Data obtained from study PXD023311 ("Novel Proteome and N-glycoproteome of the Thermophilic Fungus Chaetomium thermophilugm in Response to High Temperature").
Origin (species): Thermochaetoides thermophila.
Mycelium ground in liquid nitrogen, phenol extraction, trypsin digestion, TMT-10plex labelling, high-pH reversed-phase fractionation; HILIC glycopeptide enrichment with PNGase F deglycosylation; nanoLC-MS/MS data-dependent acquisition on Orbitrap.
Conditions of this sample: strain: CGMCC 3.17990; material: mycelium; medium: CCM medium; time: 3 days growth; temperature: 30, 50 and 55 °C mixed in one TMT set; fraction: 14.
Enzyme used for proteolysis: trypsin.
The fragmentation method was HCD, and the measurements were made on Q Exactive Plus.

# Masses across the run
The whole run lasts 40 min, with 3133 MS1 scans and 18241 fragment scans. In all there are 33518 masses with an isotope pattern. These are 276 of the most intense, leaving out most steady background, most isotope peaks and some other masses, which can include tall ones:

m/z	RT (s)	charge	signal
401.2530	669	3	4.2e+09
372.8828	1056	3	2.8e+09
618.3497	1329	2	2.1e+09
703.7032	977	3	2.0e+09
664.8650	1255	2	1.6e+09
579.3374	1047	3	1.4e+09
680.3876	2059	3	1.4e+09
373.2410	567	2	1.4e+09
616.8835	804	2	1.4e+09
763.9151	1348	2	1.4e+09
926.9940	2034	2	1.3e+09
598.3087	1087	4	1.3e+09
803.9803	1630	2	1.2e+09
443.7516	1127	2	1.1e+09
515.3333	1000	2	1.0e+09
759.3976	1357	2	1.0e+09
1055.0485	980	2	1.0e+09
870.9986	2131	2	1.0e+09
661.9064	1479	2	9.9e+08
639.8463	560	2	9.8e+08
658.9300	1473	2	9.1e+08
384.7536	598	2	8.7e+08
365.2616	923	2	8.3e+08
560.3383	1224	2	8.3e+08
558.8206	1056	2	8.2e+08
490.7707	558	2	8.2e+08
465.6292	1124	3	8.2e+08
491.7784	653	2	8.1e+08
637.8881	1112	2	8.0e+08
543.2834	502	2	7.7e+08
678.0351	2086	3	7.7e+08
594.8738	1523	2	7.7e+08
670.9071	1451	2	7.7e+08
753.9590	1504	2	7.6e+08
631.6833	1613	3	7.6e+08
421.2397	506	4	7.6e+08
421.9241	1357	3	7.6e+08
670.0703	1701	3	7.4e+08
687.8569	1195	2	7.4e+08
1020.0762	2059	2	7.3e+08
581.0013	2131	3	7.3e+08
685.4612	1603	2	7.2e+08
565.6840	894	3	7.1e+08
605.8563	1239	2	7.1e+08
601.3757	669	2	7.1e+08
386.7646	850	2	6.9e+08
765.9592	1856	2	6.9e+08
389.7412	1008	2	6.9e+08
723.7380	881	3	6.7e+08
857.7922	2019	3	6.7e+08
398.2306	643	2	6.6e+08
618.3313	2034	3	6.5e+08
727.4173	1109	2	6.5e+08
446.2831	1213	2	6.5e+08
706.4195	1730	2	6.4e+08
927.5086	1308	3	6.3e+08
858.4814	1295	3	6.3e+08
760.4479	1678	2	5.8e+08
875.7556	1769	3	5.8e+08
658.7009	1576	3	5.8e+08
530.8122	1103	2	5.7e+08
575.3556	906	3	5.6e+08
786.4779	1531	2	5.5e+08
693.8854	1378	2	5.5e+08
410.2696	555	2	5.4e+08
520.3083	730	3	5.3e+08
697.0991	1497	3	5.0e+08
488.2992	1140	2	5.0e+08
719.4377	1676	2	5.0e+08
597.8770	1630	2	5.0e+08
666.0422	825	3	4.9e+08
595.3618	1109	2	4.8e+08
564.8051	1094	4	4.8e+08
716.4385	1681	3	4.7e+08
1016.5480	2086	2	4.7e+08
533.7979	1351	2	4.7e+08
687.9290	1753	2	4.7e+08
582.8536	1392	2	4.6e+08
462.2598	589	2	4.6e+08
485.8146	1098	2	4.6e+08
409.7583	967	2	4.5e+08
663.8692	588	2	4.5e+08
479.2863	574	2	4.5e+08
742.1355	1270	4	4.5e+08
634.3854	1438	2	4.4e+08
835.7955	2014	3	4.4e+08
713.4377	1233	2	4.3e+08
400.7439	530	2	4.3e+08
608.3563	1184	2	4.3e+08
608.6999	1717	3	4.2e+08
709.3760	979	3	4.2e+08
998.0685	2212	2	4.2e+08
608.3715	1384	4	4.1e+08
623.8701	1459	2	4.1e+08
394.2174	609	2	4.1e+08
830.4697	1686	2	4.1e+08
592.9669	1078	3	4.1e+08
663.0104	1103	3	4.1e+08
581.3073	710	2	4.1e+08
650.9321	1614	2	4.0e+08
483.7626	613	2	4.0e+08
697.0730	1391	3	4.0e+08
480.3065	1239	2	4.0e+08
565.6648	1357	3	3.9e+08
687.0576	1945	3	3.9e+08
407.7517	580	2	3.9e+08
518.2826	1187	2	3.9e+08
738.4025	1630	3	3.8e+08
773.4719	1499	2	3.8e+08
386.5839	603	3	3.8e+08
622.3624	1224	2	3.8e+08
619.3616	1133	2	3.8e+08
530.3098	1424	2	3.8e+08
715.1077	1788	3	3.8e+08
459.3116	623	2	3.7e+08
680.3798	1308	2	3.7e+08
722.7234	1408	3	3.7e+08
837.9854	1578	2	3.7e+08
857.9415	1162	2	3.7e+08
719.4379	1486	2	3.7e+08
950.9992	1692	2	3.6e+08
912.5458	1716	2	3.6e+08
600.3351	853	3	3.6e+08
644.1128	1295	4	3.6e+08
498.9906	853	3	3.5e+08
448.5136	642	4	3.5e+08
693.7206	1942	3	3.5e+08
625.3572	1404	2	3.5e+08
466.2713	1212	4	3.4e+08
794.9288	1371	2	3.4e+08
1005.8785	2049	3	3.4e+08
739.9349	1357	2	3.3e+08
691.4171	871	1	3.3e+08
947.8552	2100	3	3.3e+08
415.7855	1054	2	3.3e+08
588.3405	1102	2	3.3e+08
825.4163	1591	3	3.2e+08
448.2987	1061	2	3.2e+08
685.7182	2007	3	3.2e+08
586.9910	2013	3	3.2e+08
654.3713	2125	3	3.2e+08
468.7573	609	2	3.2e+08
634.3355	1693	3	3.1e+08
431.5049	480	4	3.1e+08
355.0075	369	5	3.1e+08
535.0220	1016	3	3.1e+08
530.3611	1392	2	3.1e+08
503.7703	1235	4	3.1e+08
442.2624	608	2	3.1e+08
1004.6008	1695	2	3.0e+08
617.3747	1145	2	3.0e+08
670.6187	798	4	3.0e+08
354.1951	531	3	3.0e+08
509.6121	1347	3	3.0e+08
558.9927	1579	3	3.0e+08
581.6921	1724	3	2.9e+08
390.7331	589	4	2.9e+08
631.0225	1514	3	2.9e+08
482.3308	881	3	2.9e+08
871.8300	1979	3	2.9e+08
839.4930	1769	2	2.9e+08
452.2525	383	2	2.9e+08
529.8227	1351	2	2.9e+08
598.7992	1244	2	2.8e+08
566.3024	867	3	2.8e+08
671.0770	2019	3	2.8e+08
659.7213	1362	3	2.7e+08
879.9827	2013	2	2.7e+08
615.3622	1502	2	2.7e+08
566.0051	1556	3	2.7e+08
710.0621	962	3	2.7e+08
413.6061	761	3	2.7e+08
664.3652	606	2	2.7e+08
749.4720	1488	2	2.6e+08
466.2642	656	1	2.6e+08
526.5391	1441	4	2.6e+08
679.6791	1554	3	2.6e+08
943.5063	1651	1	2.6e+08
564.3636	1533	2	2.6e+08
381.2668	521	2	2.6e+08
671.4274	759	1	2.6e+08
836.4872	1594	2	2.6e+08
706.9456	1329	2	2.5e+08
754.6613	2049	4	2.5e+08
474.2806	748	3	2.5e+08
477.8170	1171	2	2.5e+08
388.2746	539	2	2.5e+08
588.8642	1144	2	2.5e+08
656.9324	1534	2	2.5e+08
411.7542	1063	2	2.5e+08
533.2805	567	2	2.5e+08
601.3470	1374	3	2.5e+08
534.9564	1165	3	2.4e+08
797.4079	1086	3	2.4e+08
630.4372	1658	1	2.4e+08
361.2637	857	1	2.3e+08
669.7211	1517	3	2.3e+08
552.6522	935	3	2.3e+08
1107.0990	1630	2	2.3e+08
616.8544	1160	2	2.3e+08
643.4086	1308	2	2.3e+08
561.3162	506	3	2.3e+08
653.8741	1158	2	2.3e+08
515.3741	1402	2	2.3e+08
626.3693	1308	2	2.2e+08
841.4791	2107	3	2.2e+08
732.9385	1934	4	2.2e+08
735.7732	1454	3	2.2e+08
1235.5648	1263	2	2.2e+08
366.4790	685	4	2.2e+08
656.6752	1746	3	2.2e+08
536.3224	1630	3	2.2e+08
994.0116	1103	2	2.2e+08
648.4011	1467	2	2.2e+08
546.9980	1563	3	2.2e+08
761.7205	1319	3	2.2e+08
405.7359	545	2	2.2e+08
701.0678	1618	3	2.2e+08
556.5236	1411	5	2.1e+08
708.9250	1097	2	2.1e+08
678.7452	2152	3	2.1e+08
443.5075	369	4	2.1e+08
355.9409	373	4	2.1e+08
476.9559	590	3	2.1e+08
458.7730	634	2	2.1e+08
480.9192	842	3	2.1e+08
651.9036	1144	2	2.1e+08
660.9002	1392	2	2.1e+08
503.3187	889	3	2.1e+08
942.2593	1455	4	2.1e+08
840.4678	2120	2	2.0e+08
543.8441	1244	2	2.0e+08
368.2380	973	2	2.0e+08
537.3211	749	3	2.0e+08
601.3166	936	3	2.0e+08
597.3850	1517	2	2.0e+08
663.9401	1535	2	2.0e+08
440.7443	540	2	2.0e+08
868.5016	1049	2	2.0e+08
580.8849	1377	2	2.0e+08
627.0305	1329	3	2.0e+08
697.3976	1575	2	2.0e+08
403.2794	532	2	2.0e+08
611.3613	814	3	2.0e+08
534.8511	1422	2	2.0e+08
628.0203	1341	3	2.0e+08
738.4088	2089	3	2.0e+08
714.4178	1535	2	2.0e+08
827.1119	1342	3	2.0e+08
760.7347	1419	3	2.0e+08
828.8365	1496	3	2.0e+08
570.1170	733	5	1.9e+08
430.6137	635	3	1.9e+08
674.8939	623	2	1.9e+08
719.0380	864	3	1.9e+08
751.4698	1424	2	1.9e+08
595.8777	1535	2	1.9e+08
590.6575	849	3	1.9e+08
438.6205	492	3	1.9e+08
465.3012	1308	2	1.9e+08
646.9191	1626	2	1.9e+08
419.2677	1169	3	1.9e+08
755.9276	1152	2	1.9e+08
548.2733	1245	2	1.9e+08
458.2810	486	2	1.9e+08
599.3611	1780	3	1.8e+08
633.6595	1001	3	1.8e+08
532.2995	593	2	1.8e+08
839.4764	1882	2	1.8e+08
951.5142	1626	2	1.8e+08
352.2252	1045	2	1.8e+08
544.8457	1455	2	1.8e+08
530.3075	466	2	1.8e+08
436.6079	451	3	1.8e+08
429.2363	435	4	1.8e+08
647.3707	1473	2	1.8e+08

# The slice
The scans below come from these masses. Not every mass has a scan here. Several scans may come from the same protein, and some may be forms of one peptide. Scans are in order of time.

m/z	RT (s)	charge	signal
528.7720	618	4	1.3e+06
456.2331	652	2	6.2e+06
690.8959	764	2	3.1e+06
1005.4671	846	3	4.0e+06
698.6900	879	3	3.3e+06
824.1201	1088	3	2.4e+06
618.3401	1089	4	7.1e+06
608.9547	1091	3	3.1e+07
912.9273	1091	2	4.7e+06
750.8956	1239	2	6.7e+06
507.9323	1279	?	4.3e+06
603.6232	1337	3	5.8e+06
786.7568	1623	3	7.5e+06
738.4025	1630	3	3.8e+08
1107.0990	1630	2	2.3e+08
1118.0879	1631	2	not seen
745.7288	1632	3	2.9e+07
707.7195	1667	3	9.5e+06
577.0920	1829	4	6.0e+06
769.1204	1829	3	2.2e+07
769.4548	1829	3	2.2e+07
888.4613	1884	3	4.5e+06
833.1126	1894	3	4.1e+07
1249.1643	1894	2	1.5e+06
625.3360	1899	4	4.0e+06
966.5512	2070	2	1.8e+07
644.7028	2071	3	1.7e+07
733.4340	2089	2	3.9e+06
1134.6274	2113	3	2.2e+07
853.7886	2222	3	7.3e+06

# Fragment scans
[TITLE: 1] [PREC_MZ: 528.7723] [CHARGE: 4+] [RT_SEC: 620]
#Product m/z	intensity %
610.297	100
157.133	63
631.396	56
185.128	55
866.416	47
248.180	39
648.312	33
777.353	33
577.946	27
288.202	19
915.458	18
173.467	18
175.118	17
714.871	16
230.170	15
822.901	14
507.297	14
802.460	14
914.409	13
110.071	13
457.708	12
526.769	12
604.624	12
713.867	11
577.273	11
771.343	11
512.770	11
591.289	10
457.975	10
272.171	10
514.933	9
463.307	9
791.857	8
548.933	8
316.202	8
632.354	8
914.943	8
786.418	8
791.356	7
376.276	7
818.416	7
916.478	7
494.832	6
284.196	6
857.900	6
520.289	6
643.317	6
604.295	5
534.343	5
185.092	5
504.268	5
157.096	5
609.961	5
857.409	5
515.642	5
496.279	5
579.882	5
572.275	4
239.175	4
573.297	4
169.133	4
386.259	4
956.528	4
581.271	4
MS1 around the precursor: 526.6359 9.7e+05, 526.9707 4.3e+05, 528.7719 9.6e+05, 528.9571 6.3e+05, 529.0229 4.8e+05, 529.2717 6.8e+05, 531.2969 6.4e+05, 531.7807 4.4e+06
Possible identities: {"(tmt)-AIVPSGASTGQHEAC(cam)ELR": 0.90}
Matched peaks: 110.071 is immonium H; 175.118 is y(1); 230.170 is tag ion; 288.202 is y(2); 457.708 is y(7)²⁺; 577.273 is y(4); 604.624 is y(17)³⁺; 648.312 is y(5); 777.353 is y(6); 791.356 is y(15)-H2O²⁺; 791.857 is y(15)-H2O²⁺ 13C; 914.409 is y(7)

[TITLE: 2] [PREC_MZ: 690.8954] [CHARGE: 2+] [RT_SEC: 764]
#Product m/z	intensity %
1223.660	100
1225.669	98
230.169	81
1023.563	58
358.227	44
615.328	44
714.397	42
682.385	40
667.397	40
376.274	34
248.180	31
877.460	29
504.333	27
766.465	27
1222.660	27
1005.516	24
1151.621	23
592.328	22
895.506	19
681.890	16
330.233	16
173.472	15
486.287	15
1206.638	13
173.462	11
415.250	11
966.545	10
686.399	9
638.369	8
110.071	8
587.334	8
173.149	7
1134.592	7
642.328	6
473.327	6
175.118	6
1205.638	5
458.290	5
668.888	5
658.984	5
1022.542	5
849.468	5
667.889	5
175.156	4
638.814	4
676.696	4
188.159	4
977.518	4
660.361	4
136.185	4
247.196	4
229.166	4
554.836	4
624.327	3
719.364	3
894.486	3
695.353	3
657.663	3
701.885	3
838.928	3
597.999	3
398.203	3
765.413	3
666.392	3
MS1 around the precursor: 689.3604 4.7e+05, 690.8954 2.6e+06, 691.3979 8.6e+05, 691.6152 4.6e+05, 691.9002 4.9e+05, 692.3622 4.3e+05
Possible identities: {"(tmt)-QGAEVYQK(tmt)": 0.99}
Matched peaks: 230.169 is tag ion; 330.233 is a(1); 358.227 is b(1); 376.274 is y(1); 415.250 is b(2); 458.290 is a(3); 486.287 is b(3); 504.333 is y(2); 587.334 is a(4); 615.328 is b(4); 667.397 is y(3); 681.890 is precursor-H2O²⁺; 682.385 is precursor-NH3²⁺; 686.399 is a(5); 714.397 is b(5); 766.465 is y(4); 849.468 is a(6); 877.460 is b(6); 895.506 is y(5); 966.545 is y(6); 977.518 is a(7); 1005.516 is b(7); 1023.563 is y(7)

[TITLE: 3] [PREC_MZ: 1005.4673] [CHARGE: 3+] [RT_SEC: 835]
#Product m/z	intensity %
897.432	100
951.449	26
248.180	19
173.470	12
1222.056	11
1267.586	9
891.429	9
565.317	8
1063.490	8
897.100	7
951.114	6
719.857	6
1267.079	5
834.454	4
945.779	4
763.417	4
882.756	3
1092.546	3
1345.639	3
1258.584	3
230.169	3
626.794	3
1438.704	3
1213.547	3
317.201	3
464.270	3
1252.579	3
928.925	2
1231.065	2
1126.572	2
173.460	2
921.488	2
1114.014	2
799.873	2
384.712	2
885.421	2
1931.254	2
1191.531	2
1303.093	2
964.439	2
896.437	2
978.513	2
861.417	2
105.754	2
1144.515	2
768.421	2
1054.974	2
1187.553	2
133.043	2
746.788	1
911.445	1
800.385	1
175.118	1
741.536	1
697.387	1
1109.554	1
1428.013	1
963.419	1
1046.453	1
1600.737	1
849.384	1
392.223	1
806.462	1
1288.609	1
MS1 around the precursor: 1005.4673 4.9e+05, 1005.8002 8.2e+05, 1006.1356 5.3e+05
Possible identities: no confident match

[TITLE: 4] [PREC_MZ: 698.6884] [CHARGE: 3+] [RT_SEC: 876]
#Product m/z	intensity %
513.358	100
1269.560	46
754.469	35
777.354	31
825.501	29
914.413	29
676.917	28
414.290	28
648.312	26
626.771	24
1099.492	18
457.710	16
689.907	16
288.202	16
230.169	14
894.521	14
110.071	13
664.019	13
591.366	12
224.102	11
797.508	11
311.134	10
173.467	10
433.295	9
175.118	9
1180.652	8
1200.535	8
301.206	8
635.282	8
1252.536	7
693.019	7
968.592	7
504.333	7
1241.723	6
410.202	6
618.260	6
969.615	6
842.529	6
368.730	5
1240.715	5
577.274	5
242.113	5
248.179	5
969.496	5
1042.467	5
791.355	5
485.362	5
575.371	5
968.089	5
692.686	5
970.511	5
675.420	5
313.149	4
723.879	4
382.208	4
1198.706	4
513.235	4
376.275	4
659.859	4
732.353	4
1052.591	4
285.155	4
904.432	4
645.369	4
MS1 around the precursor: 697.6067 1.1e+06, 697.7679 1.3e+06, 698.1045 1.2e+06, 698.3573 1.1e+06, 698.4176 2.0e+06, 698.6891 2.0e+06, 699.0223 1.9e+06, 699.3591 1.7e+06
Compared with scan 1, this peptide measures about 18.02 Da lighter. Recurring here: scan 1's y(1), y(2), y(4), y(5), y(6), y(7) and y(7)²⁺.
Possible identities: {"(tmt)-AIVPSGAS(-h2o)TGQHEAC(cam)ELR": 0.90}
Matched peaks: 110.071 is immonium H; 175.118 is y(1); 224.102 is PSG-H2O internal; 230.169 is tag ion; 242.113 is PSG internal; 288.202 is y(2); 301.206 is b(1); 313.149 is PSGA internal; 414.290 is b(2); 457.710 is y(7)²⁺; 485.362 is a(3); 513.358 is b(3); 577.274 is y(4); 626.771 is y(11)-NH3²⁺; 635.282 is y(11)²⁺; 648.312 is y(5); 692.686 is precursor-H2O³⁺; 693.019 is precursor-NH3³⁺; 723.879 is b(13)²⁺; 754.469 is b(6); 777.354 is y(6); 791.355 is y(15)²⁺; 797.508 is a(7); 825.501 is b(7); 894.521 is b(8); 914.413 is y(7); 1042.467 is y(8); 1052.591 is b(10); 1099.492 is y(9); 1180.652 is b(11); 1200.535 is y(10); 1252.536 is y(11)-NH3; 1269.560 is y(11)

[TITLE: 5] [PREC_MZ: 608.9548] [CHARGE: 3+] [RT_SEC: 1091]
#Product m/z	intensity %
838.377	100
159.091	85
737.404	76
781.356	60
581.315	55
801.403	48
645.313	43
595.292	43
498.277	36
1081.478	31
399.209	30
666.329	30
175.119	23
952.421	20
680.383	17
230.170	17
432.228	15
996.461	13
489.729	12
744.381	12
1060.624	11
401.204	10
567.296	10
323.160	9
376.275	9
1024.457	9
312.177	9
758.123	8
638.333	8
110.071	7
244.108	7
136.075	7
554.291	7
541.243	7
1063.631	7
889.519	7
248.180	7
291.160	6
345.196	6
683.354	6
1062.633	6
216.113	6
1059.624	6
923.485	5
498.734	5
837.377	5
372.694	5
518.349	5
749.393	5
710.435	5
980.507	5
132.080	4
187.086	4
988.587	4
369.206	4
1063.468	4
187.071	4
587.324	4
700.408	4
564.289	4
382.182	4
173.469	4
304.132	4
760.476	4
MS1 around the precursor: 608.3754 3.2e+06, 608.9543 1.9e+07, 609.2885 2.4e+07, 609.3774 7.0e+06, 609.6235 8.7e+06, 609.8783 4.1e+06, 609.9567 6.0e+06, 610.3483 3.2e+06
Possible identities: {"(tmt)-DSYADGWGVM(ox)VSHR": 0.99}
Matched peaks: 110.071 is immonium H; 136.075 is immonium Y; 159.091 is immonium W; 175.119 is y(1); 187.071 is AD internal; 216.113 is GW-CO internal; 230.170 is tag ion; 244.108 is GW internal; 291.160 is y(5)-CH4SO²⁺; 304.132 is GVM(ox) internal; 312.177 is y(2); 323.160 is y(5)²⁺; 345.196 is b(1); 369.206 is y(7)-CH4SO²⁺; 372.694 is y(6)²⁺; 382.182 is y(3)-NH3; 399.209 is y(3); 401.204 is y(7)²⁺; 432.228 is b(2); 498.277 is y(4); 567.296 is a(3); 581.315 is y(5)-CH4SO; 595.292 is b(3); 638.333 is a(4); 645.313 is y(5); 666.329 is b(4); 680.383 is y(6)-CH4SO; 737.404 is y(7)-CH4SO; 744.381 is y(6); 781.356 is b(5); 801.403 is y(7); 838.377 is b(6); 923.485 is y(8)-CH4SO; 980.507 is y(9)-CH4SO; 996.461 is a(7); 1024.457 is b(7); 1063.468 is b(8)-H2O; 1081.478 is b(8)

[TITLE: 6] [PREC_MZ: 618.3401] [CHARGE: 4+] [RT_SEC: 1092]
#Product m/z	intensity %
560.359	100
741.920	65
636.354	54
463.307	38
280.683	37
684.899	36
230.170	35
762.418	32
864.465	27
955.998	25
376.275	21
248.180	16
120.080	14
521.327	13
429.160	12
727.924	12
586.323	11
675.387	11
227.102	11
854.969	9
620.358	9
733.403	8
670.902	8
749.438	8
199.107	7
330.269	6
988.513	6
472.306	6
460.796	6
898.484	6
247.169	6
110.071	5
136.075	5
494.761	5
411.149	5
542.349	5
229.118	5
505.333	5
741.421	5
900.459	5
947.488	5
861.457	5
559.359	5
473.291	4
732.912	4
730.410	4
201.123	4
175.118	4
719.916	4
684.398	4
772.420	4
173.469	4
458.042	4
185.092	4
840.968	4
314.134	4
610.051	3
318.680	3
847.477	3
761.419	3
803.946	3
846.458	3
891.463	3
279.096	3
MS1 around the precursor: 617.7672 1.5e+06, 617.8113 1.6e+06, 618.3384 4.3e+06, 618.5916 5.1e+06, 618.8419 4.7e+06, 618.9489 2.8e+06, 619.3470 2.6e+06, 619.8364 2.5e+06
Possible identities: {"K(tmt)YDLDFK(tmt)NPESDPSK(tmt)": 0.95}
Matched peaks: 120.080 is immonium F; 136.075 is immonium Y; 185.092 is PS internal; 199.107 is PE-CO internal; 201.123 is DL-CO internal; 227.102 is PE internal; 229.118 is DL internal; 230.170 is tag ion; 279.096 is YD internal; 280.683 is y(3)²⁺; 314.134 is PES internal; 318.680 is b(3)²⁺; 330.269 is a(1); 376.275 is y(1); 429.160 is PESD internal; 463.307 is y(2); 472.306 is K(tmt)N internal; 494.761 is y(7)²⁺; 505.333 is FK(tmt) internal; 521.327 is b(2); 542.349 is y(3)-H2O; 560.359 is y(3); 620.358 is DFK(tmt) internal; 636.354 is b(3); 675.387 is y(4); 684.899 is b(7)²⁺; 730.410 is y(9)²⁺; 732.912 is b(8)-H2O²⁺; 733.403 is b(8)-NH3²⁺; 741.920 is b(8)²⁺; 749.438 is b(4); 762.418 is y(5); 803.946 is y(10)²⁺; 846.458 is b(5)-H2O; 854.969 is b(10)²⁺; 861.457 is y(11)²⁺; 864.465 is b(5); 891.463 is y(6); 898.484 is b(11)²⁺; 947.488 is b(12)-NH3²⁺; 955.998 is b(12)²⁺; 988.513 is y(7)

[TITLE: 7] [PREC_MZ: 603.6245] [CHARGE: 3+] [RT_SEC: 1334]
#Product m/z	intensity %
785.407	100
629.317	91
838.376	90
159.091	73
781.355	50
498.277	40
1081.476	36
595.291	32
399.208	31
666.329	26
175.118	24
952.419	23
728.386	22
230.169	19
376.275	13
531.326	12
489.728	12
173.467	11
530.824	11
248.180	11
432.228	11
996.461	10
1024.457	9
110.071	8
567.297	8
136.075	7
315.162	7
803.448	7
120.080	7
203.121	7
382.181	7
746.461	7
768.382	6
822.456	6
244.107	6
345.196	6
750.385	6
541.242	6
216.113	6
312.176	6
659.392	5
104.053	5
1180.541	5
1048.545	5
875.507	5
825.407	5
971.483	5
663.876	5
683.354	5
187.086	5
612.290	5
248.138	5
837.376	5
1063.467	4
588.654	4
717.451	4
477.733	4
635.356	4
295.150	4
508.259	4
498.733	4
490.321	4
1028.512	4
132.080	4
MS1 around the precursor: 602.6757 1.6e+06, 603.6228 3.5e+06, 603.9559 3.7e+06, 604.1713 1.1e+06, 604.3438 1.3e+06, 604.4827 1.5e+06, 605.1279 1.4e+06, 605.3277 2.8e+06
Against scan 5, the neutral mass is about 15.99 Da lighter. Recurring here: scan 5's b(5), b(6), b(7), b(8), y(1), y(2), y(3) and y(4). Shifted by that mass, divided by the ion's charge: scan 5's y(5) to 629.317, y(5)²⁺ to 315.162, y(6) to 728.386, y(7) to 785.407.
Possible identities: {"(tmt)-DSYADGWGVMVSHR": 0.99}
Matched peaks: 104.053 is immonium M; 110.071 is immonium H; 136.075 is immonium Y; 159.091 is immonium W; 175.118 is y(1); 216.113 is GW-CO internal; 230.169 is tag ion; 244.107 is GW internal; 295.150 is y(2)-NH3; 312.176 is y(2); 315.162 is y(5)²⁺; 345.196 is b(1); 382.181 is y(3)-NH3; 399.208 is y(3); 432.228 is b(2); 477.733 is y(8)-NH3²⁺; 498.277 is y(4); 567.297 is a(3); 595.291 is b(3); 612.290 is y(5)-NH3; 629.317 is y(5); 666.329 is b(4); 728.386 is y(6); 768.382 is y(7)-NH3; 781.355 is b(5); 785.407 is y(7); 838.376 is b(6); 971.483 is y(8); 996.461 is a(7); 1024.457 is b(7); 1028.512 is y(9); 1063.467 is b(8)-H2O; 1081.476 is b(8); 1180.541 is b(9)

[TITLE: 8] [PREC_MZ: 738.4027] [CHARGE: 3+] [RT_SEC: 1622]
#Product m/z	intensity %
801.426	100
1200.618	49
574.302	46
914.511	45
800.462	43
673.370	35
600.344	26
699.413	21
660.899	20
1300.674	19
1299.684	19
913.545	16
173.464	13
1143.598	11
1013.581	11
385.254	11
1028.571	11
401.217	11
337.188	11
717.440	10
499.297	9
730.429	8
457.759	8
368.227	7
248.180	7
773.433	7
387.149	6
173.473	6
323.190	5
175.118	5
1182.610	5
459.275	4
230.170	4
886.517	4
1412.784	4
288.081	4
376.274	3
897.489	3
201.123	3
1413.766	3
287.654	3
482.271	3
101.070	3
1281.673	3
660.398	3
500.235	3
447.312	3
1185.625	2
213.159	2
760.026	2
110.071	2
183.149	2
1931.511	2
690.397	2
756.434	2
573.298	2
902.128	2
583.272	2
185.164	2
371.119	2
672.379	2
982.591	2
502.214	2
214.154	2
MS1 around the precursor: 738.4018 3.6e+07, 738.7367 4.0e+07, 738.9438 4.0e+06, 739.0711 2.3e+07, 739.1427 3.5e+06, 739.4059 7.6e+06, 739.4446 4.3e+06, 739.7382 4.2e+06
Possible identities: {"(tmt)-TQDVQIVGDDLTVTNPLR": 0.99}
Matched peaks: 101.070 is immonium Q; 175.118 is y(1); 185.164 is IV-CO internal; 201.123 is TV internal; 213.159 is IV internal; 230.170 is tag ion; 288.081 is GDD internal; 368.227 is y(3)-NH3; 385.254 is y(3); 387.149 is VGDD internal; 459.275 is b(2); 482.271 is y(4)-NH3; 499.297 is y(4); 574.302 is b(3); 600.344 is y(5); 673.370 is b(4); 699.413 is y(6); 773.433 is a(5); 800.462 is y(7); 801.426 is b(5); 886.517 is a(6); 897.489 is b(6)-NH3; 913.545 is y(8); 914.511 is b(6); 1013.581 is b(7); 1028.571 is y(9); 1143.598 is y(10); 1182.610 is y(11)-H2O; 1185.625 is b(9); 1200.618 is y(11); 1281.673 is y(12)-H2O; 1299.684 is y(12)

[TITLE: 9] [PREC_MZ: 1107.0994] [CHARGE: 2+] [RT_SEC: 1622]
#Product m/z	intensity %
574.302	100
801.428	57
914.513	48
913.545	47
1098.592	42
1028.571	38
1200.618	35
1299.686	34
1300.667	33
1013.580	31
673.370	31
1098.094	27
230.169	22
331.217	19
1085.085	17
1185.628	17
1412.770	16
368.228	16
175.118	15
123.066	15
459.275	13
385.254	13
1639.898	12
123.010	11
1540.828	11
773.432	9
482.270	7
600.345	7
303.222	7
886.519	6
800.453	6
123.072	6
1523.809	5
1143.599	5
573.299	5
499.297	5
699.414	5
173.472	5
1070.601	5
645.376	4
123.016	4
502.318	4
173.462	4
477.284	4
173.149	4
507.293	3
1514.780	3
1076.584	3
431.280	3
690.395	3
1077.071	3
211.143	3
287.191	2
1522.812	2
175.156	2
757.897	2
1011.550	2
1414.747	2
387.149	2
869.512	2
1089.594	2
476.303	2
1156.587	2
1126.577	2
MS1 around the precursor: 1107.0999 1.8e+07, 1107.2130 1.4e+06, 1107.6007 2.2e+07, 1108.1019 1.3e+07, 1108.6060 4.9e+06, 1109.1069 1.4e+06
Same neutral mass as scan 8, at another charge and at about the same time. The peaks in common include scan 8's y(5), y(6), y(7), y(8), y(9), y(10), y(11) and y(12).
Possible identities: {"(tmt)-TQDVQIVGDDLTVTNPLR": 0.99}
Matched peaks: 175.118 is y(1); 211.143 is PL internal; 230.169 is tag ion; 303.222 is a(1); 331.217 is b(1); 368.228 is y(3)-NH3; 385.254 is y(3); 387.149 is VGDD internal; 431.280 is a(2); 459.275 is b(2); 482.270 is y(4)-NH3; 499.297 is y(4); 574.302 is b(3); 600.345 is y(5); 645.376 is a(4); 673.370 is b(4); 699.414 is y(6); 773.432 is a(5); 800.453 is y(7); 801.428 is b(5); 886.519 is a(6); 913.545 is y(8); 914.513 is b(6); 1011.550 is y(9)-NH3; 1013.580 is b(7); 1028.571 is y(9); 1070.601 is b(8); 1098.094 is precursor-H2O²⁺; 1098.592 is precursor-NH3²⁺; 1126.577 is y(10)-NH3; 1143.599 is y(10); 1185.628 is b(9); 1200.618 is y(11); 1299.686 is y(12); 1412.770 is y(13); 1514.780 is b(12); 1522.812 is y(14)-H2O; 1523.809 is y(14)-NH3; 1540.828 is y(14); 1639.898 is y(15)

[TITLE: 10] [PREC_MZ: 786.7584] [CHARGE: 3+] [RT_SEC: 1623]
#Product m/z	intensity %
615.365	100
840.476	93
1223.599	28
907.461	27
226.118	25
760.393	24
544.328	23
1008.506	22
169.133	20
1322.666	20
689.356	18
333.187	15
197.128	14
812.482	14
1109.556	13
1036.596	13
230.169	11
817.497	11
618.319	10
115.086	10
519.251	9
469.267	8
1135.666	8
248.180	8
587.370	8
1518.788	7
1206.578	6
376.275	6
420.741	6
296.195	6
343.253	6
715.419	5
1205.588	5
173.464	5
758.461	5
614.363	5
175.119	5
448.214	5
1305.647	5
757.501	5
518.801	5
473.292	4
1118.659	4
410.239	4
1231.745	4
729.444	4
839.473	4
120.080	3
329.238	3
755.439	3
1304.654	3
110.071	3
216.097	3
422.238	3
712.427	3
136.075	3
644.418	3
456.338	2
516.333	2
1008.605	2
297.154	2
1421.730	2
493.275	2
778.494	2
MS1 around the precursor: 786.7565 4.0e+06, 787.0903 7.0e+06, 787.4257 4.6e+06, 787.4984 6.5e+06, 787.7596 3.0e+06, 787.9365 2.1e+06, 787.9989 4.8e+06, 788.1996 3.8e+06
Possible identities: {"(tmt)-VGSAAPQPVVNTTFAAVADASR": 0.99}
Matched peaks: 120.080 is immonium F; 169.133 is PV-CO internal; 175.119 is y(1); 197.128 is PV internal; 216.097 is y(4)-NH3²⁺; 226.118 is PQ internal; 230.169 is tag ion; 296.195 is PVV internal; 297.154 is APQ internal; 329.238 is b(1); 333.187 is y(3); 410.239 is PVVN internal; 422.238 is PQPV internal; 448.214 is y(4); 473.292 is b(3); 516.333 is a(4); 519.251 is y(5); 544.328 is b(4); 587.370 is a(5); 615.365 is b(5); 618.319 is y(6); 689.356 is y(7); 760.393 is y(8); 812.482 is a(7); 840.476 is b(7); 907.461 is y(9); 1008.506 is y(10); 1008.605 is a(9); 1036.596 is b(9); 1109.556 is y(11); 1135.666 is b(10); 1205.588 is y(12)-H2O; 1206.578 is y(12)-NH3; 1223.599 is y(12); 1304.654 is y(13)-H2O; 1305.647 is y(13)-NH3; 1322.666 is y(13); 1421.730 is y(14); 1518.788 is y(15)

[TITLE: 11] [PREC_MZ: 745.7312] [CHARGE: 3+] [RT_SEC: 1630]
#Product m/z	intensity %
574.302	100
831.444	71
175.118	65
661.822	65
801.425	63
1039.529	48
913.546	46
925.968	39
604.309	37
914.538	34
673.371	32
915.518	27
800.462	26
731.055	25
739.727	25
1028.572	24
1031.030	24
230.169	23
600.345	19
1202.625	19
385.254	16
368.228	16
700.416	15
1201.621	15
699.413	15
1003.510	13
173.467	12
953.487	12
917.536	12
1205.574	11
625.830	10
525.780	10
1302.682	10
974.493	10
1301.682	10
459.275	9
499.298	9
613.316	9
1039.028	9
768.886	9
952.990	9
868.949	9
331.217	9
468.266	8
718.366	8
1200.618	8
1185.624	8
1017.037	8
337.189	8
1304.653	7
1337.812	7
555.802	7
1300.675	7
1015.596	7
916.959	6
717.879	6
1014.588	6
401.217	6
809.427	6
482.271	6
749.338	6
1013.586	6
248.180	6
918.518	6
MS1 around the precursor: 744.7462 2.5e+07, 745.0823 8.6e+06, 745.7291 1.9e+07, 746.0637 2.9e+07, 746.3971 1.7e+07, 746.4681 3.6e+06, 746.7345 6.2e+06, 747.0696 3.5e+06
Possible identities: no confident match

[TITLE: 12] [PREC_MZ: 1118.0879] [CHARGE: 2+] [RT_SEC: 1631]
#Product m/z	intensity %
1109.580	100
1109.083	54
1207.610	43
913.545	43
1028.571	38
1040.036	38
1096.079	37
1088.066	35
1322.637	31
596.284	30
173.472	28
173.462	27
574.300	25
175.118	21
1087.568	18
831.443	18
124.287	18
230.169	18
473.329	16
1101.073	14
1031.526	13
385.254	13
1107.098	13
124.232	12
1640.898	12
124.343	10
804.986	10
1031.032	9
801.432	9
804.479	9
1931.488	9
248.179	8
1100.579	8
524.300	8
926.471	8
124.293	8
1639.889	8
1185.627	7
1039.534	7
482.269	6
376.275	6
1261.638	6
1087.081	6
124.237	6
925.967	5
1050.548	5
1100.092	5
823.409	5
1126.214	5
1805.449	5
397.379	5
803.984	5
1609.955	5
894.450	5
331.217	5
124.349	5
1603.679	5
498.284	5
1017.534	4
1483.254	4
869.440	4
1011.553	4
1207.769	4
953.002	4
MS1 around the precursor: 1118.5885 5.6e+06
Possible identities: {"(tmt)-TQDVQIVGDDLTVTNPLR, carrying a sodium ion in place of a proton (+21.982 Da) at an undetermined site": 0.40}
Matched peaks: 175.118 is y(1); 230.169 is tag ion; 331.217 is b(1); 385.254 is y(3); 482.269 is y(4)-NH3; 574.300 is b(3); 801.432 is b(5); 831.443 is y(15)²⁺; 913.545 is y(8); 1011.553 is y(9)-NH3; 1028.571 is y(9); 1109.083 is precursor-H2O²⁺; 1109.580 is precursor-NH3²⁺; 1207.610 is b(9); 1322.637 is b(10)

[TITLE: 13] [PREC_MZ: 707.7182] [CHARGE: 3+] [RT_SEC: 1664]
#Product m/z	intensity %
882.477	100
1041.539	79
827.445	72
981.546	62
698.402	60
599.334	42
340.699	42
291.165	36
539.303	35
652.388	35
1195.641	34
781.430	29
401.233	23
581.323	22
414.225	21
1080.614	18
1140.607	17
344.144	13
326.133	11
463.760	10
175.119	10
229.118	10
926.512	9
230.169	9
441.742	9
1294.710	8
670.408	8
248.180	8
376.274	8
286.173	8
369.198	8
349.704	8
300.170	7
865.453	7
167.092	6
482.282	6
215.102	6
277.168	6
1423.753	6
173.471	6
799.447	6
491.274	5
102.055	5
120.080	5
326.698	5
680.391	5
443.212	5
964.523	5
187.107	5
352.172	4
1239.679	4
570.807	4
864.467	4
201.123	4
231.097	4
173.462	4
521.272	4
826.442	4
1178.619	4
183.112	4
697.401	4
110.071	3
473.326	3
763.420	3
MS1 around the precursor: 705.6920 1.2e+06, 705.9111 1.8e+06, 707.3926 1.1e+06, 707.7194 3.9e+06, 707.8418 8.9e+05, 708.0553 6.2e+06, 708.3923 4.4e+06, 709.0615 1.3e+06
Possible identities: {"(tmt)-GNPTVEVDVVTELGLH(cam)R": 0.90}
Matched peaks: 102.055 is immonium E; 110.071 is immonium H; 175.119 is y(1); 183.112 is TV-H2O internal; 187.107 is VD-CO internal; 201.123 is TV internal; 215.102 is VD internal; 229.118 is VE internal; 230.169 is tag ion; 231.097 is TE internal; 326.133 is EVD-H2O internal; 326.698 is y(5)²⁺; 344.144 is EVD internal; 352.172 is y(2)-NH3; 369.198 is y(2); 401.233 is b(2); 441.742 is y(7)²⁺; 443.212 is VEVD internal; 482.282 is y(3); 491.274 is y(8)²⁺; 539.303 is y(4); 581.323 is b(4)-H2O; 599.334 is b(4); 652.388 is y(5); 670.408 is a(5); 680.391 is b(5)-H2O; 698.402 is b(5); 763.420 is y(6)-H2O; 781.430 is y(6); 799.447 is a(6); 827.445 is b(6); 864.467 is y(7)-H2O; 865.453 is y(7)-NH3; 882.477 is y(7); 926.512 is b(7); 964.523 is y(8)-NH3; 981.546 is y(8); 1041.539 is b(8); 1080.614 is y(9); 1140.607 is b(9); 1178.619 is y(10)-NH3; 1195.641 is y(10); 1239.679 is b(10); 1294.710 is y(11); 1423.753 is y(12)

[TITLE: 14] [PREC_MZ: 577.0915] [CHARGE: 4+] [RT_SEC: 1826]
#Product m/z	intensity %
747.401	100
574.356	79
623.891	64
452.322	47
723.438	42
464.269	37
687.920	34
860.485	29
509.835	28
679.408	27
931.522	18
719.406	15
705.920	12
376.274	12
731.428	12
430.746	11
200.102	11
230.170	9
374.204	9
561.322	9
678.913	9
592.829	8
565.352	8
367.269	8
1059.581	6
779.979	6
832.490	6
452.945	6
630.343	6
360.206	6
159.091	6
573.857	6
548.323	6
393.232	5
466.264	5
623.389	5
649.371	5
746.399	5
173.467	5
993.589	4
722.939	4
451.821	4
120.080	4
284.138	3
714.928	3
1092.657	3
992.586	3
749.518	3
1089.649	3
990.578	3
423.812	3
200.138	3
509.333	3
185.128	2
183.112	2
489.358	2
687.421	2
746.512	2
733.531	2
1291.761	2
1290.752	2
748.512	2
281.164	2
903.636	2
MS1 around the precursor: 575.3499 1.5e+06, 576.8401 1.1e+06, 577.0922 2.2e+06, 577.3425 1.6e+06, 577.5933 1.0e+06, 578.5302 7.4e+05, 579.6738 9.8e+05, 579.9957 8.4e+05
Possible identities: {"(tmt)-YAPWLAQVEDGIK(tmt)K(tmt)": 0.99}
Matched peaks: 159.091 is immonium W; 185.128 is LA internal; 200.102 is AQ internal; 230.170 is tag ion; 284.138 is PW internal; 367.269 is y(2)²⁺; 376.274 is y(1); 393.232 is b(1); 423.812 is y(3)²⁺; 452.322 is y(4)²⁺; 464.269 is b(2); 509.835 is y(5)²⁺; 561.322 is b(3); 565.352 is y(6)-H2O²⁺; 574.356 is y(6)²⁺; 623.891 is y(7)²⁺; 678.913 is y(8)-H2O²⁺; 679.408 is y(8)-NH3²⁺; 687.920 is y(8)²⁺; 714.928 is y(9)-NH3²⁺; 719.406 is a(4); 723.438 is y(9)²⁺; 733.531 is y(2); 747.401 is b(4); 779.979 is y(10)²⁺; 832.490 is a(5); 860.485 is b(5); 903.636 is y(4); 931.522 is b(6); 1059.581 is b(7)

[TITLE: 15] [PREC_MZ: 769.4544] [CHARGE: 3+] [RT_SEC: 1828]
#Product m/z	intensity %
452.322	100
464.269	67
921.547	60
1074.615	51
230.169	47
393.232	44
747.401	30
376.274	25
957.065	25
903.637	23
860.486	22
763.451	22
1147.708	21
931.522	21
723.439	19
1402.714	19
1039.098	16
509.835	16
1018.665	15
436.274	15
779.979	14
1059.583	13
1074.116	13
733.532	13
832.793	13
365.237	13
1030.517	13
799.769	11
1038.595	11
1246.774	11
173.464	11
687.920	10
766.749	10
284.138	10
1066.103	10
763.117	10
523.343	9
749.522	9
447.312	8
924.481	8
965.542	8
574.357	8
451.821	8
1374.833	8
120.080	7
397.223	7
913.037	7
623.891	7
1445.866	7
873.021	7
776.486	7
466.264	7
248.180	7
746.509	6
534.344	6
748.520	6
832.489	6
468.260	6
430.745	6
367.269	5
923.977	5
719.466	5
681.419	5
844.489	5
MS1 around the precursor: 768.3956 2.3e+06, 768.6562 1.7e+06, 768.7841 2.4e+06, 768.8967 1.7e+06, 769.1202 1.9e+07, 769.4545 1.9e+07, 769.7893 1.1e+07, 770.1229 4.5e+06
Possible identities: {"(tmt)-YAPWLAQVEDGIK(tmt)K(tmt) picked at isotope +1": 0.99}
Matched peaks: 230.169 is tag ion; 284.138 is PW internal; 365.237 is a(1); 367.269 is y(2)²⁺; 376.274 is y(1); 393.232 is b(1); 397.223 is PWL internal; 436.274 is a(2); 452.322 is y(4)²⁺; 464.269 is b(2); 468.260 is APWL internal; 509.835 is y(5)²⁺; 574.357 is y(6)²⁺; 623.891 is y(7)²⁺; 687.920 is y(8)²⁺; 723.439 is y(9)²⁺; 733.532 is y(2); 747.401 is b(4); 763.117 is precursor-H2O³⁺; 763.451 is precursor-NH3³⁺; 779.979 is y(10)²⁺; 832.489 is a(5); 860.486 is b(5); 873.021 is y(11)²⁺; 903.637 is y(4); 913.037 is y(12)-NH3²⁺; 921.547 is y(12)²⁺; 931.522 is b(6); 957.065 is y(13)²⁺; 965.542 is b(13)²⁺; 1018.665 is y(5); 1059.583 is b(7); 1147.708 is y(6); 1246.774 is y(7); 1374.833 is y(8); 1402.714 is b(10); 1445.866 is y(9)

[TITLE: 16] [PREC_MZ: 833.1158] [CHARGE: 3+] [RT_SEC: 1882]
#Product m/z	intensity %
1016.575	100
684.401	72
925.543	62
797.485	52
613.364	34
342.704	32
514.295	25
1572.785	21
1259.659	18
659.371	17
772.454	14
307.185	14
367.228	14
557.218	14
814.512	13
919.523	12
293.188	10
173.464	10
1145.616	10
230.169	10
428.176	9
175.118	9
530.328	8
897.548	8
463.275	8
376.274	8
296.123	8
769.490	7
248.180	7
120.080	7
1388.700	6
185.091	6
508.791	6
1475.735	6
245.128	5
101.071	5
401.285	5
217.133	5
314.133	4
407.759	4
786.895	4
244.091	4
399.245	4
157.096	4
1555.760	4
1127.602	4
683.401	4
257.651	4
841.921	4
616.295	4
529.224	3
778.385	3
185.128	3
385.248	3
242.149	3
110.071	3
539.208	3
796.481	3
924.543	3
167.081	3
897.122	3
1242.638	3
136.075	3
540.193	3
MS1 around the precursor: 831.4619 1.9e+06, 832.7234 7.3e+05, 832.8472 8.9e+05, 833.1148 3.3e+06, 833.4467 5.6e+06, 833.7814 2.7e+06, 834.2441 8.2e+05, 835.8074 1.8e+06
Possible identities: {"(tmt)-HFVALQPSENEPFIEEIIR": 0.99}
Matched peaks: 101.071 is immonium Q; 110.071 is immonium H; 120.080 is immonium F; 157.096 is PS-CO internal; 167.081 is PS-H2O internal; 175.118 is y(1); 185.091 is PS internal; 185.128 is AL internal; 217.133 is PF-CO internal; 230.169 is tag ion; 242.149 is LQ internal; 244.091 is EN internal; 245.128 is PF internal; 257.651 is b(2)²⁺; 296.123 is PSE-H2O internal; 307.185 is b(3)²⁺; 314.133 is PSE internal; 342.704 is b(4)²⁺; 367.228 is b(1); 399.245 is b(5)²⁺; 401.285 is y(3); 428.176 is PSEN internal; 463.275 is b(6)²⁺; 508.791 is y(8)²⁺; 514.295 is b(2); 530.328 is y(4); 557.218 is PSENE internal; 613.364 is b(3); 616.295 is PFIEE internal; 659.371 is y(5); 684.401 is b(4); 769.490 is a(5); 772.454 is y(6); 778.385 is y(13)-NH3²⁺; 786.895 is y(13)²⁺; 797.485 is b(5); 841.921 is y(14)-H2O²⁺; 897.548 is a(6); 919.523 is y(7); 925.543 is b(6); 1016.575 is y(8); 1127.602 is y(9)-H2O; 1145.616 is y(9); 1242.638 is y(10)-NH3; 1259.659 is y(10); 1388.700 is y(11); 1475.735 is y(12); 1555.760 is y(13)-NH3; 1572.785 is y(13)

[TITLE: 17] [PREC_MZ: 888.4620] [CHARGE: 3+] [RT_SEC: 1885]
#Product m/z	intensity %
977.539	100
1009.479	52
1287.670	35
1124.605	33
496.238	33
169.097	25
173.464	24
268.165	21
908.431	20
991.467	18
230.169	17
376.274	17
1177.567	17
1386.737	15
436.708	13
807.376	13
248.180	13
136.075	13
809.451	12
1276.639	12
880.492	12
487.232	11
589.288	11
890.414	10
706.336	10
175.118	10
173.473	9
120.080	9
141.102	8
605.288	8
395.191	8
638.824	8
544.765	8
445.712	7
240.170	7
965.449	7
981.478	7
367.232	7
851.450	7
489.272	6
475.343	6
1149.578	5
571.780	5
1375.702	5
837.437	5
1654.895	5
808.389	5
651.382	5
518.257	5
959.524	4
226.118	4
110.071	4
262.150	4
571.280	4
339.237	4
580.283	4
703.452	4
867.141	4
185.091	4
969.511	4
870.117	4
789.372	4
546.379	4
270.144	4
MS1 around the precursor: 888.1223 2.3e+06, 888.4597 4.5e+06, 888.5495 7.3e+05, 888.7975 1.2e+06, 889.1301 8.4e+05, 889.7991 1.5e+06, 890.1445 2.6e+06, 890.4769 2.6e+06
Possible identities: {"(tmt)-GC(cam)ASTTTTPAVVYFPAGTYLISR picked at isotope +1": 0.99}
Matched peaks: 120.080 is immonium F; 136.075 is immonium Y; 141.102 is PA-CO internal; 169.097 is PA internal; 175.118 is y(1); 226.118 is PAG internal; 230.169 is tag ion; 262.150 is y(2); 268.165 is PAV internal; 270.144 is TPA internal; 367.232 is PAVV internal; 489.272 is y(9)²⁺; 518.257 is b(3); 605.288 is b(4); 651.382 is y(5); 706.336 is b(5); 789.372 is b(6)-H2O; 807.376 is b(6); 809.451 is y(7); 880.492 is y(8); 890.414 is b(7)-H2O; 908.431 is b(7); 959.524 is y(9)-H2O; 977.539 is y(9); 981.478 is a(8); 991.467 is b(8)-H2O; 1009.479 is b(8); 1124.605 is y(10); 1149.578 is a(10); 1177.567 is b(10); 1276.639 is b(11); 1287.670 is y(11); 1375.702 is b(12); 1386.737 is y(12)

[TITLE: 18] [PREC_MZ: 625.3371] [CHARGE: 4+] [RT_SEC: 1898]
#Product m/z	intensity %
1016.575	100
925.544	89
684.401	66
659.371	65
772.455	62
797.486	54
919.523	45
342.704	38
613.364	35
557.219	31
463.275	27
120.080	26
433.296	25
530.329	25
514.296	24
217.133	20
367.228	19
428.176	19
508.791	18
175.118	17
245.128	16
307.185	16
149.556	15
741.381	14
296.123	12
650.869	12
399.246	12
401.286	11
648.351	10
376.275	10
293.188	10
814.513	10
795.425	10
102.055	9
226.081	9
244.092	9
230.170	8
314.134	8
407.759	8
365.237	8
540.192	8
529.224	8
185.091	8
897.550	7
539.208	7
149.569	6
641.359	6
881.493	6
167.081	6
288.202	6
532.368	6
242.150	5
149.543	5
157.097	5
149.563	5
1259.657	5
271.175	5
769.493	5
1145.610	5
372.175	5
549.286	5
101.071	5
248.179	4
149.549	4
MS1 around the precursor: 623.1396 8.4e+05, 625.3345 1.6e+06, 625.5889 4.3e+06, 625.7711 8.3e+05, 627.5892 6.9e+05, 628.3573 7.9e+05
Possible identities: {"(tmt)-HFVALQPSENEPFIEEIIR picked at isotope +1": 0.99}
Matched peaks: 101.071 is immonium Q; 102.055 is immonium E; 120.080 is immonium F; 157.097 is PS-CO internal; 167.081 is PS-H2O internal; 175.118 is y(1); 185.091 is PS internal; 217.133 is PF-CO internal; 226.081 is EN-H2O internal; 230.170 is tag ion; 242.150 is LQ internal; 244.092 is EN internal; 245.128 is PF internal; 271.175 is y(2)-NH3; 288.202 is y(2); 296.123 is PSE-H2O internal; 307.185 is b(3)²⁺; 314.134 is PSE internal; 342.704 is b(4)²⁺; 367.228 is b(1); 372.175 is IEE internal; 399.246 is b(5)²⁺; 401.286 is y(3); 428.176 is PSEN internal; 463.275 is b(6)²⁺; 508.791 is y(8)²⁺; 514.296 is b(2); 530.329 is y(4); 557.219 is PSENE internal; 613.364 is b(3); 641.359 is y(5)-H2O; 659.371 is y(5); 684.401 is b(4); 741.381 is b(11)²⁺; 769.493 is a(5); 772.455 is y(6); 797.486 is b(5); 897.550 is a(6); 919.523 is y(7); 925.544 is b(6); 1016.575 is y(8); 1145.610 is y(9); 1259.657 is y(10)

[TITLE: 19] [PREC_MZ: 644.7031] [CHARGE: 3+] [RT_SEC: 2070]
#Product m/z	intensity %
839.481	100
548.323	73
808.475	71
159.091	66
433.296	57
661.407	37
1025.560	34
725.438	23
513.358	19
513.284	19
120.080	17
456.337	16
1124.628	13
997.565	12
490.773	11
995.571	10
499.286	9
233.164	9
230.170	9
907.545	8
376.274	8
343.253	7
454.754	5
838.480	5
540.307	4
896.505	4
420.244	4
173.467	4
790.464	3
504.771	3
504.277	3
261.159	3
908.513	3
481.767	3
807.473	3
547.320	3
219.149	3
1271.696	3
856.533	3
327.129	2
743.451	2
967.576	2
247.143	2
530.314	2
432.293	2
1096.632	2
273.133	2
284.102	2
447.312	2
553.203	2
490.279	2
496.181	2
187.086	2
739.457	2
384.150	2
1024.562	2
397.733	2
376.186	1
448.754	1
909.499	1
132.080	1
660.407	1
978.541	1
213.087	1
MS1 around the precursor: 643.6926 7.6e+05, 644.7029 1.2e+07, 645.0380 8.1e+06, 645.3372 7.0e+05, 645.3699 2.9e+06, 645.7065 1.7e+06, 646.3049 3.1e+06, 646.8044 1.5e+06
Possible identities: {"(tmt)-LLGPDNWVFLDGK(tmt)": 0.99}
Matched peaks: 120.080 is immonium F; 159.091 is immonium W; 213.087 is PD internal; 219.149 is VF-CO internal; 230.170 is tag ion; 233.164 is FL-CO internal; 247.143 is VF internal; 261.159 is FL internal; 327.129 is PDN internal; 343.253 is b(1); 376.186 is FLD internal; 376.274 is y(1); 384.150 is GPDN internal; 433.296 is y(2); 456.337 is b(2); 513.358 is b(3); 530.314 is y(3)-H2O; 547.320 is y(7)²⁺; 548.323 is y(3); 661.407 is y(4); 725.438 is b(5); 790.464 is y(5)-H2O; 808.475 is y(5); 839.481 is b(6); 907.545 is y(6); 997.565 is a(7); 1025.560 is b(7); 1096.632 is a(8); 1124.628 is b(8); 1271.696 is b(9)

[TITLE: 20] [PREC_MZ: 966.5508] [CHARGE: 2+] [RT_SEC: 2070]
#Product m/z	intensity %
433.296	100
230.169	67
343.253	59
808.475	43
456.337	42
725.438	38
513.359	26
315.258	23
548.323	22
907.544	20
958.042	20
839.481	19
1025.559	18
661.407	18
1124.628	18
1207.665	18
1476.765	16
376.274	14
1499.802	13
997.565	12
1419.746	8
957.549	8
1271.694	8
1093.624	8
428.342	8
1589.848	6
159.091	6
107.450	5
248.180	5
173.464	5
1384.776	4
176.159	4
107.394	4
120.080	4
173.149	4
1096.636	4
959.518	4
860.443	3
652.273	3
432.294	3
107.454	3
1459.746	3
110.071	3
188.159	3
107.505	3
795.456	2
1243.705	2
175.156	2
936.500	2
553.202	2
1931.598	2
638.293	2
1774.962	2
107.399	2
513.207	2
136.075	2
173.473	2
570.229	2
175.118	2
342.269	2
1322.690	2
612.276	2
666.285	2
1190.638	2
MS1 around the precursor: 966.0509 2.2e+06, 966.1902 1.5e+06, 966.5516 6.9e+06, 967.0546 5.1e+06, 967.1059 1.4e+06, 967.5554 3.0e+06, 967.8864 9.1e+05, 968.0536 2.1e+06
The same neutral mass as scan 19, at another charge and at about the same time. The peaks in common include scan 19's b(8), b(9), y(1), y(2), y(3), y(4), y(5) and y(6).
Possible identities: {"(tmt)-LLGPDNWVFLDGK(tmt)": 0.99}
Matched peaks: 120.080 is immonium F; 159.091 is immonium W; 230.169 is tag ion; 315.258 is a(1); 343.253 is b(1); 376.274 is y(1); 428.342 is a(2); 433.296 is y(2); 456.337 is b(2); 513.207 is PDNW internal; 513.359 is b(3); 548.323 is y(3); 612.276 is PDNWV internal; 661.407 is y(4); 725.438 is b(5); 808.475 is y(5); 839.481 is b(6); 907.544 is y(6); 957.549 is precursor-H2O²⁺; 958.042 is precursor-NH3²⁺; 997.565 is a(7); 1025.559 is b(7); 1093.624 is y(7); 1096.636 is a(8); 1124.628 is b(8); 1190.638 is y(8)-NH3; 1207.665 is y(8); 1243.705 is a(9); 1271.694 is b(9); 1322.690 is y(9); 1384.776 is b(10); 1419.746 is y(10); 1459.746 is y(11)-NH3; 1476.765 is y(11); 1499.802 is b(11); 1589.848 is y(12)

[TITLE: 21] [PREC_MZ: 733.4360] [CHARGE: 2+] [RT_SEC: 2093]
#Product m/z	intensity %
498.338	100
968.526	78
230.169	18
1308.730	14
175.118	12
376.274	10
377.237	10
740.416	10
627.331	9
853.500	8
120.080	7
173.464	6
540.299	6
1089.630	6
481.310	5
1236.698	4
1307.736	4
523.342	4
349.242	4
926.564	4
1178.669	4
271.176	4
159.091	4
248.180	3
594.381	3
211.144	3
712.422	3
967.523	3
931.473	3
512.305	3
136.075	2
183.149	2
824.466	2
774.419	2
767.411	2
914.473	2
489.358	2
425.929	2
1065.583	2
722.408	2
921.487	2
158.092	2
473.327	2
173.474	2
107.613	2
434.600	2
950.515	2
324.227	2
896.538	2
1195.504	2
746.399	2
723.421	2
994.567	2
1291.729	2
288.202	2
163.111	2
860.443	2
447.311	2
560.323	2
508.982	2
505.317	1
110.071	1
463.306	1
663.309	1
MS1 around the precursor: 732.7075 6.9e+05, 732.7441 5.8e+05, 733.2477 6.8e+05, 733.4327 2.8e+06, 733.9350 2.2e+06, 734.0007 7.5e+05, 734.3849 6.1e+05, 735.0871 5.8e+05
Possible identities: {"(tmt)-FYSLLDPILR": 0.99}
Matched peaks: 120.080 is immonium F; 136.075 is immonium Y; 158.092 is y(1)-NH3; 175.118 is y(1); 183.149 is PI-CO internal; 211.144 is PI internal; 230.169 is tag ion; 271.176 is y(2)-NH3; 288.202 is y(2); 324.227 is PIL internal; 349.242 is a(1); 377.237 is b(1); 481.310 is y(4)-NH3; 498.338 is y(4); 512.305 is a(2); 540.299 is b(2); 627.331 is b(3); 712.422 is a(4); 722.408 is b(4)-H2O; 740.416 is b(4); 853.500 is b(5); 926.564 is y(8); 950.515 is b(6)-H2O; 968.526 is b(6); 1065.583 is b(7); 1089.630 is y(9); 1178.669 is b(8)

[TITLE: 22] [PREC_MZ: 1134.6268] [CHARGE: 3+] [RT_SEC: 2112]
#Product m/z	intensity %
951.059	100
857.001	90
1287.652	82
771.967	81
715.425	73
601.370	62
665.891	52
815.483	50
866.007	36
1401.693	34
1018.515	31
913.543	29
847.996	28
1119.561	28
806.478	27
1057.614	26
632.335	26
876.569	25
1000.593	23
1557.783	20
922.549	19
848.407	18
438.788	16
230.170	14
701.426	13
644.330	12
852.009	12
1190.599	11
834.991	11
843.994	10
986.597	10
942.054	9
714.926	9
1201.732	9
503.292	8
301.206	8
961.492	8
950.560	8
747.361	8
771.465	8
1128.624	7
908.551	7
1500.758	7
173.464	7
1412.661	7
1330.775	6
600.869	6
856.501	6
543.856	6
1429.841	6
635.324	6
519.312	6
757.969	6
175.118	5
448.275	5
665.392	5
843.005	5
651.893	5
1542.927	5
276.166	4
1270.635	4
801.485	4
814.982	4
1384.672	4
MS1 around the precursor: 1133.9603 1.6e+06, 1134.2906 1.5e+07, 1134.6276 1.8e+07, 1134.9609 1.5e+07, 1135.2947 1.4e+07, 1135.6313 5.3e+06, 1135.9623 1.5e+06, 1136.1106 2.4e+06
Possible identities: {"(tmt)-AFAK(tmt)PIDEVLSTLGVNPATGLTDEQVTR picked at isotope +1": 0.99}
Matched peaks: 175.118 is y(1); 230.170 is tag ion; 276.166 is y(2); 301.206 is b(1); 438.788 is b(4)²⁺; 448.275 is b(2); 503.292 is y(4); 519.312 is b(3); 543.856 is b(6)²⁺; 601.370 is b(7)²⁺; 632.335 is y(5); 635.324 is y(12)-H2O²⁺; 644.330 is y(12)²⁺; 665.891 is b(8)²⁺; 715.425 is b(9)²⁺; 747.361 is y(6); 771.967 is b(10)²⁺; 806.478 is b(11)-H2O²⁺; 815.483 is b(11)²⁺; 848.407 is y(7); 857.001 is b(12)-H2O²⁺; 866.007 is b(12)²⁺; 876.569 is b(4); 913.543 is b(13)-H2O²⁺; 922.549 is b(13)²⁺; 942.054 is b(14)-H2O²⁺; 951.059 is b(14)²⁺; 961.492 is y(8); 1000.593 is b(15)²⁺; 1018.515 is y(9); 1057.614 is b(16)²⁺; 1119.561 is y(10); 1128.624 is precursor-NH3³⁺; 1190.599 is y(11); 1201.732 is b(7); 1270.635 is y(12)-NH3; 1287.652 is y(12); 1330.775 is b(8); 1384.672 is y(13)-NH3; 1401.693 is y(13); 1429.841 is b(9); 1500.758 is y(14); 1542.927 is b(10); 1557.783 is y(15)

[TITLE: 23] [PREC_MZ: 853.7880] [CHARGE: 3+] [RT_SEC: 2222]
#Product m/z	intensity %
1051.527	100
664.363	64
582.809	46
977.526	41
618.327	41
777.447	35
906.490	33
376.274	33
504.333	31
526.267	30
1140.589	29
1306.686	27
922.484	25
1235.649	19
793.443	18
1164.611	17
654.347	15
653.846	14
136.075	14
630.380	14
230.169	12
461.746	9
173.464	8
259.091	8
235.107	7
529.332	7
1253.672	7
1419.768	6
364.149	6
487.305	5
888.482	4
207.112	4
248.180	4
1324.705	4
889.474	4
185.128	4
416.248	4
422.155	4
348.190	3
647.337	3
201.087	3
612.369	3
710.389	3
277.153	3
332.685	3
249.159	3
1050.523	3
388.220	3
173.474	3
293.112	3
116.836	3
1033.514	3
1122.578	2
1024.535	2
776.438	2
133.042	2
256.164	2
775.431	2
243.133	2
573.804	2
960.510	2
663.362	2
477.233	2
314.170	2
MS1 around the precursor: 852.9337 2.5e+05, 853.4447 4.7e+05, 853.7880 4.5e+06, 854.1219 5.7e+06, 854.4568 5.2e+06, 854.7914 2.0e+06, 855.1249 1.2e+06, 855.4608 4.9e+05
Possible identities: {"(tmt)-WLTYEELAALYAELC(cam)QK(tmt)": 0.99}
Matched peaks: 133.042 is immonium C(cam); 136.075 is immonium Y; 185.128 is LA internal; 201.087 is AE internal; 207.112 is YA-CO internal; 230.169 is tag ion; 235.107 is YA internal; 243.133 is EL internal; 249.159 is LY-CO internal; 256.164 is LAA internal; 259.091 is EE internal; 277.153 is LY internal; 293.112 is YE internal; 314.170 is ELA internal; 332.685 is y(3)²⁺; 348.190 is ALY internal; 364.149 is YAE internal; 376.274 is y(1); 416.248 is b(1); 422.155 is YEE internal; 477.233 is LYAE internal; 487.305 is y(2)-NH3; 504.333 is y(2); 529.332 is b(2); 612.369 is b(3)-H2O; 630.380 is b(3); 647.337 is y(3)-NH3; 654.347 is y(9)-NH3²⁺; 664.363 is y(3); 775.431 is b(4)-H2O; 777.447 is y(4); 793.443 is b(4); 888.482 is y(5)-H2O; 906.490 is y(5); 922.484 is b(5); 977.526 is y(6); 1033.514 is b(6)-H2O; 1051.527 is b(6); 1122.578 is y(7)-H2O; 1140.589 is y(7); 1164.611 is b(7); 1235.649 is b(8); 1253.672 is y(8); 1306.686 is b(9); 1324.705 is y(9); 1419.768 is b(10)

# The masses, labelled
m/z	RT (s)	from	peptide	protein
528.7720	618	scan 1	(tmt)-AIVPSGASTGQHEAC(cam)ELR	Enolase (G0SGR6)
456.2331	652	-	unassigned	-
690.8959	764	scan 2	(tmt)-QGAEVYQK(tmt)	Enolase (G0SGR6)
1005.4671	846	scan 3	unassigned	-
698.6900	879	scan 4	(tmt)-AIVPSGAS(-h2o)TGQHEAC(cam)ELR	Enolase (G0SGR6)
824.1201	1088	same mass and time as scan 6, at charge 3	K(tmt)YDLDFK(tmt)NPESDPSK(tmt)	Enolase (G0SGR6)
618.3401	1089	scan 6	K(tmt)YDLDFK(tmt)NPESDPSK(tmt)	Enolase (G0SGR6)
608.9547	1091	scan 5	(tmt)-DSYADGWGVM(ox)VSHR	Enolase (G0SGR6)
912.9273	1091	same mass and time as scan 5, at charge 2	(tmt)-DSYADGWGVM(ox)VSHR	Enolase (G0SGR6)
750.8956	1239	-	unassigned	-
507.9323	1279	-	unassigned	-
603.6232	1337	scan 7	(tmt)-DSYADGWGVMVSHR	Enolase (G0SGR6)
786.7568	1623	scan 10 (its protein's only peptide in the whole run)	(tmt)-VGSAAPQPVVNTTFAAVADASR	C2H2-type domain-containing protein (G0S0A4) (rests on one peptide)
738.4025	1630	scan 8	(tmt)-TQDVQIVGDDLTVTNPLR	Enolase (G0SGR6)
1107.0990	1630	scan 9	(tmt)-TQDVQIVGDDLTVTNPLR	Enolase (G0SGR6)
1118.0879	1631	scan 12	(tmt)-TQDVQIVGDDLTVTNPLR + a sodium ion in place of a proton (+21.982 Da) (site open) (only a guess)	Enolase (G0SGR6), if the peptide is right
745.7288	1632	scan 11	unassigned	-
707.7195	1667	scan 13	(tmt)-GNPTVEVDVVTELGLH(cam)R	Enolase (G0SGR6)
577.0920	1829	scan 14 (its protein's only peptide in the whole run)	(tmt)-YAPWLAQVEDGIK(tmt)K(tmt)	Putative sequence-specific DNA binding protein (G0SDS6) (rests on one peptide)
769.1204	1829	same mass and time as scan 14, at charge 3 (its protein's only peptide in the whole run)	(tmt)-YAPWLAQVEDGIK(tmt)K(tmt)	Putative sequence-specific DNA binding protein (G0SDS6) (rests on one peptide)
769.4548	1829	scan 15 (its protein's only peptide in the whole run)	(tmt)-YAPWLAQVEDGIK(tmt)K(tmt) picked at isotope +1	Putative sequence-specific DNA binding protein (G0SDS6) (rests on one peptide)
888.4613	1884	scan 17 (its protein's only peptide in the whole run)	(tmt)-GC(cam)ASTTTTPAVVYFPAGTYLISR picked at isotope +1	Exo-beta-1,3-glucanase-like protein (G0SAQ5) (rests on one peptide)
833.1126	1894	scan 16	(tmt)-HFVALQPSENEPFIEEIIR	Exportin-1 C-terminal domain-containing protein (G0RZB7)
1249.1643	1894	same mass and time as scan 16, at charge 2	(tmt)-HFVALQPSENEPFIEEIIR	Exportin-1 C-terminal domain-containing protein (G0RZB7)
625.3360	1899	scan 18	(tmt)-HFVALQPSENEPFIEEIIR picked at isotope +1	Exportin-1 C-terminal domain-containing protein (G0RZB7)
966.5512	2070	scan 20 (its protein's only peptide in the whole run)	(tmt)-LLGPDNWVFLDGK(tmt)	sterol 22-desaturase (G0S8G1) (rests on one peptide)
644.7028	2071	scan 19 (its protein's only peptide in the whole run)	(tmt)-LLGPDNWVFLDGK(tmt)	sterol 22-desaturase (G0S8G1) (rests on one peptide)
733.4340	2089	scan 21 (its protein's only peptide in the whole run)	(tmt)-FYSLLDPILR	Methyltransferase domain-containing protein (G0S3S1) (rests on one peptide)
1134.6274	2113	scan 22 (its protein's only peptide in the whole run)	(tmt)-AFAK(tmt)PIDEVLSTLGVNPATGLTDEQVTR picked at isotope +1	Calcium-transporting ATPase (G0SBN4) (rests on one peptide)
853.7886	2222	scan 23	(tmt)-WLTYEELAALYAELC(cam)QK(tmt)	Enolase (G0SGR6)

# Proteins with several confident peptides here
- Scans 1, 2, 4, 5, 6, 7, 8, 9, 13 and 23: 7 peptides of Enolase (CTHT_0067300, G0SGR6, Chaetomium thermophilum). These scans cover residues 16-50, 185-192, 259-290, 314-331 and 363-376 of its 438 residues. Scan 12 may belong here too.